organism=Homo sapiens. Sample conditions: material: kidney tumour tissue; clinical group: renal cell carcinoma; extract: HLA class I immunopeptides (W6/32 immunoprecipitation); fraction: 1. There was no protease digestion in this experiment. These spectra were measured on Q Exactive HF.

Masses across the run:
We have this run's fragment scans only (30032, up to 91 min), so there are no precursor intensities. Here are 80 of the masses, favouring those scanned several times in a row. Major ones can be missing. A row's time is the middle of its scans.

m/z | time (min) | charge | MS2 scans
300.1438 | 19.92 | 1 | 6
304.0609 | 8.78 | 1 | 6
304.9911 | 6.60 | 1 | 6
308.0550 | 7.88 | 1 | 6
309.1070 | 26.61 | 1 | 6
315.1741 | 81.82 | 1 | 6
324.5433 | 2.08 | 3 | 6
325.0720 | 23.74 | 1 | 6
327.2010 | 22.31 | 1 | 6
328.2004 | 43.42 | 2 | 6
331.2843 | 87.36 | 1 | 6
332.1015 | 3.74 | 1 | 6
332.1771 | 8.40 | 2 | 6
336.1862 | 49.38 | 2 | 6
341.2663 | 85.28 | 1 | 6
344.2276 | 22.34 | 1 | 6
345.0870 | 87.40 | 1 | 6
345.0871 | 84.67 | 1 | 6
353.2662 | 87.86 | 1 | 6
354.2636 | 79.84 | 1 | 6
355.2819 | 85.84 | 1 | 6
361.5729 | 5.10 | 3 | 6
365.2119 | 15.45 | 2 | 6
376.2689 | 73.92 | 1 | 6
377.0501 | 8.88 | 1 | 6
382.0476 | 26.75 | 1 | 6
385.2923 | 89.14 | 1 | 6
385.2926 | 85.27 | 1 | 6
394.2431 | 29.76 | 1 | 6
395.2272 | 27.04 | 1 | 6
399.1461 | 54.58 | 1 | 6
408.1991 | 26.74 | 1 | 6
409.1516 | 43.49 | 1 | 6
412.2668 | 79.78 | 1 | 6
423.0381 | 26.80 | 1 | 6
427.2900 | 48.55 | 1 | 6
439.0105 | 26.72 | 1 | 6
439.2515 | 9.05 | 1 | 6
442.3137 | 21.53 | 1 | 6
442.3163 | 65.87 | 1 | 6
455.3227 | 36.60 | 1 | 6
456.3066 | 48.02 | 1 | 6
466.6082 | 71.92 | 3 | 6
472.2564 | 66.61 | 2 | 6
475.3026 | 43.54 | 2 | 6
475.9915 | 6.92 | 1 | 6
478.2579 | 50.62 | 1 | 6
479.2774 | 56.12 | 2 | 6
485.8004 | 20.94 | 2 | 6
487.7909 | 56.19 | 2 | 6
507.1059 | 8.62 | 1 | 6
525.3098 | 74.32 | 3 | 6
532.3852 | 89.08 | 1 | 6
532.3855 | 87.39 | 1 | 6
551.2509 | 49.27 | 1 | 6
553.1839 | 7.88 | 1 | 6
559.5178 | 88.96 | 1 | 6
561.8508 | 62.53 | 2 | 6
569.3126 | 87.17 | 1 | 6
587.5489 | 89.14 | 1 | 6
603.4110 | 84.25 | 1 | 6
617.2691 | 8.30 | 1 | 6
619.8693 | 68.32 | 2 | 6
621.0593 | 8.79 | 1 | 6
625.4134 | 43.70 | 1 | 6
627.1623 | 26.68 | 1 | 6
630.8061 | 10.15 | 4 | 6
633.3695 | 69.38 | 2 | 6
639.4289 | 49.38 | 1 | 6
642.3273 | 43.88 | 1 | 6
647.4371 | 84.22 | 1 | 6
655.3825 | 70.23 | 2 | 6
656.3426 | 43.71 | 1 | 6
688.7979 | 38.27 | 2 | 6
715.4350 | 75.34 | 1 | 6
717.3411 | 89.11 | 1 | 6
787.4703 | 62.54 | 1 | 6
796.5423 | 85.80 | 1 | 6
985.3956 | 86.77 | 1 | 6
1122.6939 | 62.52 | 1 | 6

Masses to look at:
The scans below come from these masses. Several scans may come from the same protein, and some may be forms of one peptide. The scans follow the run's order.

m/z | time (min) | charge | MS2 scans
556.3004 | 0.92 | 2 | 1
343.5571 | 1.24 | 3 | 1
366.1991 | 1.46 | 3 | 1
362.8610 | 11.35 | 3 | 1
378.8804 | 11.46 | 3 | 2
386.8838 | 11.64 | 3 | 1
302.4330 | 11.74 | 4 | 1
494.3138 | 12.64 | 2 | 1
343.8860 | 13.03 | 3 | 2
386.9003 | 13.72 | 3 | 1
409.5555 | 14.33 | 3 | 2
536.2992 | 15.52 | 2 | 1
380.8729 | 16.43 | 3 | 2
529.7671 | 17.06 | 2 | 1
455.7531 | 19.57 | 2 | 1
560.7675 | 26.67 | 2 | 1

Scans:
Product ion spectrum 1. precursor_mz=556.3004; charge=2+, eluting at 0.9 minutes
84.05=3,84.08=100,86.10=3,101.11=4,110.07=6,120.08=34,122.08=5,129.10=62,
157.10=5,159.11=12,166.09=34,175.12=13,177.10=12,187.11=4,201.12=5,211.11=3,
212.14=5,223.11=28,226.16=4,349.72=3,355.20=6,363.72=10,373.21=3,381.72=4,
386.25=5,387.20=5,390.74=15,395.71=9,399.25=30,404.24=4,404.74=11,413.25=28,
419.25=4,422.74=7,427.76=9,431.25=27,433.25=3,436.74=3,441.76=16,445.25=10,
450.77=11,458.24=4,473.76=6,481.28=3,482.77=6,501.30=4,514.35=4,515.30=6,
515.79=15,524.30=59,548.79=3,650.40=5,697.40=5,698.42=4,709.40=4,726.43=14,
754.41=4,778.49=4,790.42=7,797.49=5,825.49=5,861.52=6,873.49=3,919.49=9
Peak assignments: 166.09 y1; 223.11 y2; 386.25 b3; 514.35 b4; 790.42 b6; 395.71 b6++; 445.25 b7++; 473.76 b8++; 919.49 y8-CH4SO; 212.14 b2-H2O; 726.43 b6-CH4SO; 387.20 b6-NH3++; 825.49 b7-CH4SO; 436.74 b7-NH3++; 101.11 a1; 524.30 prec-CH4SO++; 84.05 Imm-E-H2O; 84.08 Imm-K-NH3; 120.08 Imm-F
Top candidate: KTRKM[+15.9949]EVGF (near certain)

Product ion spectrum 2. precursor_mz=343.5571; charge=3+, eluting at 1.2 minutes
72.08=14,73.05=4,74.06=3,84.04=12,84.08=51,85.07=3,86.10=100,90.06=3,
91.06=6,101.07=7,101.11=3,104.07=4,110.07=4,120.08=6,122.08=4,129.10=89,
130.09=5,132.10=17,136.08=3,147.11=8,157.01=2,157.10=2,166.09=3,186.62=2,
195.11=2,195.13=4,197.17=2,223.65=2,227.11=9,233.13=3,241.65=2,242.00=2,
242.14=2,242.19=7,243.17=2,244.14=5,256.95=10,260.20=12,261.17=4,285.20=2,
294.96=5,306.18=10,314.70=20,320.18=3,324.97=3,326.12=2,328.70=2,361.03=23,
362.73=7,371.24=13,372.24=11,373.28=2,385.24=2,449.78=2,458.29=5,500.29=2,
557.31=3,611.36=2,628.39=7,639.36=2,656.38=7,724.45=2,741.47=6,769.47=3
Peak assignments: 132.10 y1; 260.20 y2; 373.28 y3; 244.14 b2; 372.24 b3; 186.62 b3++; 500.29 b4; 557.31 b5; 656.38 b6; 328.70 b6++; 769.47 b7; 385.24 b7++; 242.19 y2-H2O; 243.17 y2-NH3; 227.11 b2-NH3; 241.65 b4-H2O++; 242.14 b4-NH3++; 639.36 b6-NH3; 320.18 b6-NH3++; 628.39 a6; 741.47 a7; 72.08 Imm-V; 84.04 Imm-Q-NH3; 84.08 Imm-K-NH3; 86.10 Imm-L/I; 101.07 Imm-Q; 101.11 Imm-K
Top candidate: SRKQGVIKL (near certain)

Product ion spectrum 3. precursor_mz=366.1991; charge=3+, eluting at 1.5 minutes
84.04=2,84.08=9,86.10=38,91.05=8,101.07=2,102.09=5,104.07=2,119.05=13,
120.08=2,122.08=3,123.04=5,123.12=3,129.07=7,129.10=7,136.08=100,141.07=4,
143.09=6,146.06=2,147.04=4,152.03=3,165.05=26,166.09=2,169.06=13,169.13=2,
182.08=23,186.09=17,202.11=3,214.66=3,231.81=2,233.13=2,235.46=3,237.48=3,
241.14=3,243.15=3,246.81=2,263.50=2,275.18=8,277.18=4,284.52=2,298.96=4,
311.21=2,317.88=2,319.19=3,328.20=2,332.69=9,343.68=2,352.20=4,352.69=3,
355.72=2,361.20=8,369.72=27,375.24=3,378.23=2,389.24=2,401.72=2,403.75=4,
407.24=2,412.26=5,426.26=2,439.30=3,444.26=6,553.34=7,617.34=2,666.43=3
Peak assignments: 182.08 y1; 186.09 b2; 328.20 b6++; 401.72 b7++; 169.06 b2-NH3; 319.19 b6-H2O++; 243.15 internal NK; 84.04 Imm-Q-NH3; 84.08 Imm-K-NH3; 86.10 Imm-L/I; 101.07 Imm-Q; 136.08 Imm-Y
Top candidate: GQNKKVM[+15.9949]IY (very likely)

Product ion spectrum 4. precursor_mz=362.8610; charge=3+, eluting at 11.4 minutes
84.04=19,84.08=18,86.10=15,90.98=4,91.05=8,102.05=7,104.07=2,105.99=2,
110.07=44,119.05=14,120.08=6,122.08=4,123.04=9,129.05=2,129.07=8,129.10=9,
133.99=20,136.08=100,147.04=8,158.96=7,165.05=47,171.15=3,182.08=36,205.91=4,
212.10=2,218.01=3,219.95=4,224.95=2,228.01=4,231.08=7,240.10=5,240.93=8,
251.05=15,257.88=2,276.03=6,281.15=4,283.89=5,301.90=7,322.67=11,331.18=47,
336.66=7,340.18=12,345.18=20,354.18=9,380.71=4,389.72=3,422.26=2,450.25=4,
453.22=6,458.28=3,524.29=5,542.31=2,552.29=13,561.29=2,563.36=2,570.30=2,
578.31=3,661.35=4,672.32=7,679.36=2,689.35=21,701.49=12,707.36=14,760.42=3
Peak assignments: 578.31 b5; 679.36 b6; 340.18 b6++; 389.72 b7++; 240.10 b2-NH3; 281.15 b5-NH3++; 661.35 b6-H2O; 331.18 b6-H2O++; 760.42 b7-H2O; 380.71 b7-H2O++; 84.04 Imm-Q-NH3; 86.10 Imm-L/I; 110.07 Imm-H; 136.08 Imm-Y
Top candidate: QQALHTVQY-[-0.9840] (toss-up)

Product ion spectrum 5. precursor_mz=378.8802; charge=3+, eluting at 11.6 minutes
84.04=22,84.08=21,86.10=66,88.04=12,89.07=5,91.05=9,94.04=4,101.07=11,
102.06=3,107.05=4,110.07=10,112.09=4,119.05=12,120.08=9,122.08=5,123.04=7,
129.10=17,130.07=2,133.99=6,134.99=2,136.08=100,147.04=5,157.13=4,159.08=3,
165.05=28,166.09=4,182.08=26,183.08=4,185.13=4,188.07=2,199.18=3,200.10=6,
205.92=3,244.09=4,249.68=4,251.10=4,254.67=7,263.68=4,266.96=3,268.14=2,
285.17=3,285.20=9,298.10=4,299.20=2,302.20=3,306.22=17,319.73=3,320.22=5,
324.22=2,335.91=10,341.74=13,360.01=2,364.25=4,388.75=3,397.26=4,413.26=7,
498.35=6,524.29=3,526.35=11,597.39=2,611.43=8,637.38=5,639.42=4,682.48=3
Peak assignments: 182.08 y1; 285.17 b2; 413.26 b3; 526.35 b4; 263.68 b4++; 639.42 b5; 320.22 b5++; 268.14 b2-NH3; 254.67 b4-H2O++; 498.35 a4; 611.43 a5; 157.13 internal IA-CO; 185.13 internal IA; 200.10 internal AQ; 244.09 internal QD; 84.04 Imm-Q-NH3; 84.08 Imm-K-NH3; 86.10 Imm-L/I; 88.04 Imm-D; 101.07 Imm-Q; 112.09 Imm-R-NH3; 136.08 Imm-Y
Top candidate: RQKLIAQDY (near certain)

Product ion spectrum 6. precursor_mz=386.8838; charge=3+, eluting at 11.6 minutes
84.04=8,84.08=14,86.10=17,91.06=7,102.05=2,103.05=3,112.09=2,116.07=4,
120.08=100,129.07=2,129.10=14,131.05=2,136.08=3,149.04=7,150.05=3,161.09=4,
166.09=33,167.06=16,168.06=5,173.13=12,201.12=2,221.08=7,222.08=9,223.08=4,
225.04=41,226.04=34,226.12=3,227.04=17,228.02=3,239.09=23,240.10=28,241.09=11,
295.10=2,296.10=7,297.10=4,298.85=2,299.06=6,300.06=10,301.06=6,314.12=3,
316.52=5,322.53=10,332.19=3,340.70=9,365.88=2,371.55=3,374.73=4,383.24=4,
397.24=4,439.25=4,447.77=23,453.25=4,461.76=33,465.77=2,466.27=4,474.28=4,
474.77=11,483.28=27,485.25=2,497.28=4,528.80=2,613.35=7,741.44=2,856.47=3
Peak assignments: 166.09 y1; 240.10 b2; 340.70 b5++; 397.24 b6++; 461.76 b7++; 497.28 b8++; 222.08 b2-H2O; 332.19 b5-NH3++; 453.25 b7-NH3++; 84.04 a1; 84.08 Imm-K-NH3; 86.10 Imm-L/I; 102.05 Imm-E; 112.09 Imm-R-NH3; 120.08 Imm-F
Top candidate: [-17.0265]-QQRKRLEAF (near certain)

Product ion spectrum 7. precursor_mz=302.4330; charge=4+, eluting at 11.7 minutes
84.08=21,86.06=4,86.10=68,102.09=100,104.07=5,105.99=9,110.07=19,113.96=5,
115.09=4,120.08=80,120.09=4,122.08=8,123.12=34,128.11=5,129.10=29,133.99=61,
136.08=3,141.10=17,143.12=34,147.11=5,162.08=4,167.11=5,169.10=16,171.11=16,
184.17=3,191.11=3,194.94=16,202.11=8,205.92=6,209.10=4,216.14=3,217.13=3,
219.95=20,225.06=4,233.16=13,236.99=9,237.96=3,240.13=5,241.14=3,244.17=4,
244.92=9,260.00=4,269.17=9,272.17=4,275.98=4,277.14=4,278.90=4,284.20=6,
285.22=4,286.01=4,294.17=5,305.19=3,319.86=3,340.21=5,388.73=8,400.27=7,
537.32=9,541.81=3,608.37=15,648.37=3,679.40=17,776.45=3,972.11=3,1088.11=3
Peak assignments: 147.11 y1; 244.17 y2; 400.27 y3; 537.32 y4; 269.17 y4++; 608.37 y5; 679.40 y6; 340.21 y6++; 776.45 y7; 388.73 y7++; 171.11 b2; 284.20 b3; 129.10 y1-H2O; 143.12 a2; 240.13 internal PAA; 84.08 Imm-K-NH3; 86.10 Imm-L/I; 110.07 Imm-H; 120.08 Imm-F
Top candidate: AVLFPAAHRPK (near certain)

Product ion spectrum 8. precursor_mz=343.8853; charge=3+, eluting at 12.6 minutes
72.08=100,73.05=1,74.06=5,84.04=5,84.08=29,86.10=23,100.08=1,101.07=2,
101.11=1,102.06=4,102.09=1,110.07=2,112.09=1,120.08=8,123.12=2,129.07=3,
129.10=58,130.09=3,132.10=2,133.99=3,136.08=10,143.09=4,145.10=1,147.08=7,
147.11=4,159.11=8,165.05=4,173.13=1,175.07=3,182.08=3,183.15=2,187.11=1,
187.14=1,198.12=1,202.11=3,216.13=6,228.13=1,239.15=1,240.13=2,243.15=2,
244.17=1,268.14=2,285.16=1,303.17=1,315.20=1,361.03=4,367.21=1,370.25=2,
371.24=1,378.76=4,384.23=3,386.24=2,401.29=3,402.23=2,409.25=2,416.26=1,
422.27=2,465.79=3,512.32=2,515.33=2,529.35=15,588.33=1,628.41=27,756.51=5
Peak assignments: 132.10 y1; 401.29 y3; 529.35 y4; 628.41 y5; 756.51 y6; 378.76 y6++; 422.27 y7++; 465.79 y8++; 187.11 b2; 402.23 b4; 512.32 y4-NH3; 370.25 y6-NH3++; 159.11 a2; 147.08 internal SS-CO; 175.07 internal SS; 198.12 internal SK-H2O; 216.13 internal SK; 228.13 internal VQ; 303.17 internal SSK; 315.20 internal SKV; 72.08 Imm-V; 84.04 Imm-Q-NH3; 84.08 Imm-K-NH3; 86.10 Imm-L/I; 101.07 Imm-Q; 101.11 Imm-K; 112.09 Imm-R-NH3
Top candidate: VSSKVQRLL (near certain)

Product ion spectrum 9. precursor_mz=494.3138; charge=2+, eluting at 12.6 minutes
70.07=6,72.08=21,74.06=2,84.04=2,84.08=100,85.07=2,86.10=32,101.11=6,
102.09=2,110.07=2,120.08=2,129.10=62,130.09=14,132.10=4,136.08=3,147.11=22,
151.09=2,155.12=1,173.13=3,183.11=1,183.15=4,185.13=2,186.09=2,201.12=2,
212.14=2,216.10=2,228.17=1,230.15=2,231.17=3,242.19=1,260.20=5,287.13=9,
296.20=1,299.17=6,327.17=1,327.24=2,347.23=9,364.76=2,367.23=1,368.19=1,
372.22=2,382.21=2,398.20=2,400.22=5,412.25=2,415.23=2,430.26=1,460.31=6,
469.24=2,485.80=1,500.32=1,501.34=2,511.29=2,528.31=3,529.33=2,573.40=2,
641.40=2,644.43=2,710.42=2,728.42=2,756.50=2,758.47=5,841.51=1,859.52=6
Peak assignments: 147.11 y1; 260.20 y2; 347.23 y3; 859.52 y8; 430.26 y8++; 228.17 b2; 641.40 b6; 728.42 b7; 841.51 b8; 129.10 y1-H2O; 130.09 y1-NH3; 242.19 y2-H2O; 710.42 b7-H2O; 412.25 b8-H2O++; 101.11 a1; 485.80 prec-NH3++; 400.22 internal VVNS; 72.08 Imm-V; 74.06 Imm-T; 84.08 Imm-K-NH3; 86.10 Imm-L/I
Top candidate: KVTVVNSIK (very likely)

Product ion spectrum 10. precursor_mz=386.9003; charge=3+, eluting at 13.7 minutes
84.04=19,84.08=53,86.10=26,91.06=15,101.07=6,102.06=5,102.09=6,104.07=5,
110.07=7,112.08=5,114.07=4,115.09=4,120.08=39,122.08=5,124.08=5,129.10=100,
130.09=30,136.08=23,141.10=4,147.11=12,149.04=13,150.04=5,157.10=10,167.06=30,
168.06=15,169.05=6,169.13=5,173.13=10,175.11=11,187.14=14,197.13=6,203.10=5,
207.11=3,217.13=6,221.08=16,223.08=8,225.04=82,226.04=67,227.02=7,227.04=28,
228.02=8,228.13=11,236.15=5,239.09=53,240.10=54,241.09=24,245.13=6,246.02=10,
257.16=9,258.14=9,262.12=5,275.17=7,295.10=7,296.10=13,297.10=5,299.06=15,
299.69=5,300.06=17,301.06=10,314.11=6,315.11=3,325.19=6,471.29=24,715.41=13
Peak assignments: 147.11 y1; 275.17 y2; 471.29 y4; 236.15 y4++; 715.41 y6; 203.10 b2; 129.10 y1-H2O; 130.09 y1-NH3; 257.16 y2-H2O; 258.14 y2-NH3; 175.11 a2; 84.04 Imm-Q-NH3; 84.08 Imm-K-NH3; 86.10 Imm-L/I; 101.07 Imm-Q; 120.08 Imm-F
Top candidate: TTIKPFPVQK (near certain)

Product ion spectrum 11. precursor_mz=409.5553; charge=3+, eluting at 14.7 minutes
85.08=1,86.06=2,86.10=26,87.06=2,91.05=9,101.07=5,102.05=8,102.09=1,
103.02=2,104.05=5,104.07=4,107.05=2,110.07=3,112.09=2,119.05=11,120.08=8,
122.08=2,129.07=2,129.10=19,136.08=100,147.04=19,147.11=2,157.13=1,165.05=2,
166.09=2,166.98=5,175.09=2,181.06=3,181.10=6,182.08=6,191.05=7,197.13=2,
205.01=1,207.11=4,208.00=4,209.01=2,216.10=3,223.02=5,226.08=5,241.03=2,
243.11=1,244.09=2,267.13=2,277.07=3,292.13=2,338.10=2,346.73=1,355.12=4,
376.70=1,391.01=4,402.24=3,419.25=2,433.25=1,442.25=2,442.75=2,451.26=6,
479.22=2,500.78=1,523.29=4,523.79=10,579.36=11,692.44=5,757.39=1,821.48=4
Peak assignments: 182.08 y1; 451.26 y3; 579.36 y4; 692.44 y5; 346.73 y5++; 821.48 y6; 292.13 b2; 523.29 b8++; 402.24 y6-H2O++; 523.79 y8-NH3++; 216.10 internal NE-CO; 226.08 internal NE-H2O; 243.11 internal QN; 244.09 internal NE; 86.10 Imm-L/I; 87.06 Imm-N; 101.07 Imm-Q; 102.05 Imm-E; 112.09 Imm-R-NH3; 136.08 Imm-Y
Top candidate: YQNEIKRLY (near certain)

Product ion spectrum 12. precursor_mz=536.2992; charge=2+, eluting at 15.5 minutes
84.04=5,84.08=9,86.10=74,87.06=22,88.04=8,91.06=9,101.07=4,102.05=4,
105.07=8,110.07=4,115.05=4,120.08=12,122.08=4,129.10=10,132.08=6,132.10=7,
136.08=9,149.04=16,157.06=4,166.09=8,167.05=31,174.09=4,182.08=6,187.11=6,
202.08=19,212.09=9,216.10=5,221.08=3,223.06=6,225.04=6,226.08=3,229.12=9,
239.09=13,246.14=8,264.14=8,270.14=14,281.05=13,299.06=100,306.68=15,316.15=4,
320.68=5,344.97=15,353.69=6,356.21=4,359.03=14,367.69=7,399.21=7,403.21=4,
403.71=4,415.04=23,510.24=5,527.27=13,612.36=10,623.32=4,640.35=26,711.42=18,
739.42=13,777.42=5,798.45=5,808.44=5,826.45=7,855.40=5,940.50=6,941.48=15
Peak assignments: 132.10 y1; 246.14 y2; 399.21 b3; 527.27 b4; 264.14 b4++; 640.35 b5; 320.68 b5++; 739.42 b6; 826.45 b7; 940.50 b8; 229.12 y2-NH3; 316.15 y3-NH3; 226.08 b2-NH3; 510.24 b4-NH3; 623.32 b5-NH3; 808.44 b7-H2O; 87.06 a1; 612.36 a5; 711.42 a6; 798.45 a7; 84.04 Imm-Q-NH3; 86.10 Imm-L/I; 101.07 Imm-Q
Top candidate: NQRQLVSNL (near certain)

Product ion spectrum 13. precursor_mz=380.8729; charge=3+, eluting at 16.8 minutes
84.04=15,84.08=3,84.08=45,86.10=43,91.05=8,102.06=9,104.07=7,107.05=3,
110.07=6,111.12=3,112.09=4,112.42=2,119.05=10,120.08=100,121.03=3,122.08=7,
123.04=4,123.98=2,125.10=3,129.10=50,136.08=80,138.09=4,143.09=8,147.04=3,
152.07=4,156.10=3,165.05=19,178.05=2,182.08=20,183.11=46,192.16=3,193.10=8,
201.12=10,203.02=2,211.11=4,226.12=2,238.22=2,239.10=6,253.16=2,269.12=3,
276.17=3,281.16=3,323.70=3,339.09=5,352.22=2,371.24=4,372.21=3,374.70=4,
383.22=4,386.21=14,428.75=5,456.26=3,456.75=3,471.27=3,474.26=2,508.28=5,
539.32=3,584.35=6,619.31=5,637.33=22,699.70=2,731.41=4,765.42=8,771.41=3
Peak assignments: 182.08 y1; 239.10 y2; 508.28 y4; 637.33 y5; 765.42 y6; 383.22 y6++; 456.75 y7++; 619.31 y5-H2O; 374.70 y6-NH3++; 211.11 b2-H2O; 771.41 b6-H2O; 386.21 b6-H2O++; 471.27 b8-H2O++; 102.06 a1; 201.12 a2; 276.17 internal FK; 456.26 internal ERIG; 84.04 Imm-E-H2O; 84.08 Imm-K-NH3; 86.10 Imm-L/I; 112.09 Imm-R-NH3; 120.08 Imm-F; 136.08 Imm-Y
Top candidate: EVFKERIGY (near certain)

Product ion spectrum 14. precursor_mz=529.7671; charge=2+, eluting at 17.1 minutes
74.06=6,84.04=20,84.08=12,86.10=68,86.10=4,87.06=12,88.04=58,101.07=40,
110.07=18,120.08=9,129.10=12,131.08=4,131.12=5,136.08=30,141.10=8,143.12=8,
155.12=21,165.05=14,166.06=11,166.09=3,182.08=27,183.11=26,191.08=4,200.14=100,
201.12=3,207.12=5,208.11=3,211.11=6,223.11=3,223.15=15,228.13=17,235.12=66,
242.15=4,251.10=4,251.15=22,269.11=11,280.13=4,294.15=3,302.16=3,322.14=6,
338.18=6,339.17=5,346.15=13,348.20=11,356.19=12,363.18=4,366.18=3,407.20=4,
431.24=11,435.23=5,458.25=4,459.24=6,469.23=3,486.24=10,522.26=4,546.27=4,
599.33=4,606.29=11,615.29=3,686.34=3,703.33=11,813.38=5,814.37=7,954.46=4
Peak assignments: 182.08 y1; 269.11 y2; 469.23 y4; 606.29 y5; 703.33 y6; 228.13 b2; 356.19 b3; 251.10 y2-H2O; 813.38 y7-H2O; 814.37 y7-NH3; 407.20 y7-H2O++; 211.11 b2-NH3; 338.18 b3-H2O; 339.17 b3-NH3; 435.23 b4-H2O; 87.06 a1; 200.14 a2; 183.11 internal IS-H2O; 201.12 internal IS; 207.12 internal PH-CO; 223.15 internal HI-CO; 235.12 internal PH; 242.15 internal LQ; 251.15 internal HI; 348.20 internal PHI; 363.18 internal QPH; 522.26 internal PHISS; 84.04 Imm-Q-NH3; 86.10 Imm-L/I; 101.07 Imm-Q; 110.07 Imm-H; 136.08 Imm-Y
Top candidate: NLQPHISSY (near certain)

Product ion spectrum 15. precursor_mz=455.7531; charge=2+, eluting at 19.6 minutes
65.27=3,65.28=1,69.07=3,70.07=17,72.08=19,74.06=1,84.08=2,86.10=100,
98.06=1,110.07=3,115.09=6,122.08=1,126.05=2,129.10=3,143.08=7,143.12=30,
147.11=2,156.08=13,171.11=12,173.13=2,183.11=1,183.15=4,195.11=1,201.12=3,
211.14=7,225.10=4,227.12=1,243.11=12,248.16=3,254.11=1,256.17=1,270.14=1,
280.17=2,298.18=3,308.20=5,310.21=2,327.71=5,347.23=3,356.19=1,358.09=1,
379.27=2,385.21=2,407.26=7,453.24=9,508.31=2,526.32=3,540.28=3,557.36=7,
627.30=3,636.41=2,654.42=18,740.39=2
Peak assignments: 156.08 y1; 243.11 y2; 356.19 y3; 453.24 y4; 227.12 y4++; 540.28 y5; 627.30 y6; 740.39 y7; 171.11 b2; 225.10 y2-H2O; 143.12 a2; 173.13 internal LS-CO; 183.11 internal LS-H2O; 183.15 internal PL-CO; 201.12 internal LS; 211.14 internal PL; 280.17 internal SPL-H2O; 298.18 internal SPL; 385.21 internal LSSP; 70.07 Imm-P; 72.08 Imm-V; 86.10 Imm-L/I; 110.07 Imm-H
Top candidate: AVLSSPLSH (near certain)

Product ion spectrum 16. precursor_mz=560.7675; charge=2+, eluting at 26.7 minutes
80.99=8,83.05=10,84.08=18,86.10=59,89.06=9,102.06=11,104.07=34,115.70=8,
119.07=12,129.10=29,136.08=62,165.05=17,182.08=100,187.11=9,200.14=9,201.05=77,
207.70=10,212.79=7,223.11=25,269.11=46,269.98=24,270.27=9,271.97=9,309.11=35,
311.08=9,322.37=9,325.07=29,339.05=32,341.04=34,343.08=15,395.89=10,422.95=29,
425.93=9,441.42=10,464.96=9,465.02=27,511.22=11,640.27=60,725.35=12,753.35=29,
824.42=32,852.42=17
Peak assignments: 182.08 y1; 269.11 y2; 511.22 b4; 640.27 b5; 753.35 b6; 852.42 b7; 725.35 a6; 824.42 a7; 86.10 Imm-L/I; 102.06 Imm-E; 136.08 Imm-Y
Top candidate: [-17.0265]-QQRDEIVSY (near certain)

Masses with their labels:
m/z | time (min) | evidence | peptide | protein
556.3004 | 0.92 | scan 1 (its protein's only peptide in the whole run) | KTRKM[+15.9949]EVGF | TNRC18 (rests on one peptide)
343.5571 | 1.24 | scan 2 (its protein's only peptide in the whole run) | SRKQGVIKL | MCRS1 (rests on one peptide)
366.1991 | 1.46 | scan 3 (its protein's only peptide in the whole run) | GQNKKVM[+15.9949]IY | CHD4 (or a close relative) (rests on one peptide)
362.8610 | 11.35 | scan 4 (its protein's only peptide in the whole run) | QQALHTVQY-[-0.9840] (only a guess) | NUP188, if the peptide is right (rests on one peptide)
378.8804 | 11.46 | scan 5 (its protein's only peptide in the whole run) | RQKLIAQDY | GLG1 (rests on one peptide)
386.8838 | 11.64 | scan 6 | [-17.0265]-QQRKRLEAF | MAP2K1
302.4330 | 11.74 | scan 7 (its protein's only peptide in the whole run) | AVLFPAAHRPK | FAM180A (rests on one peptide)
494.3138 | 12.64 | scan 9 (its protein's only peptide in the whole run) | KVTVVNSIK | LCA5L (rests on one peptide)
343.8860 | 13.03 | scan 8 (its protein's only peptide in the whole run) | VSSKVQRLL | ARHGAP10 (rests on one peptide)
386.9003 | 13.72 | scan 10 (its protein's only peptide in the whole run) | TTIKPFPVQK | VNN2 (rests on one peptide)
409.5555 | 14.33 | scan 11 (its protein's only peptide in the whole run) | YQNEIKRLY | SYNE2 (rests on one peptide)
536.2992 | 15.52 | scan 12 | NQRQLVSNL | MYH11
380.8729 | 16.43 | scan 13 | EVFKERIGY | NBEAL2 (or a close relative)
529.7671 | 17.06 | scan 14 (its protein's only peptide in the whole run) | NLQPHISSY | IPO4 (rests on one peptide)
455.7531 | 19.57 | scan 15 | AVLSSPLSH | VWF
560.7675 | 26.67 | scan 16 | [-17.0265]-QQRDEIVSY | VWF

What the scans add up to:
- Scans 15 and 16: 2 peptides of von Willebrand factor (VWF, P04275). These scans cover residues 751-759 and 1448-1456 of its 2813 residues.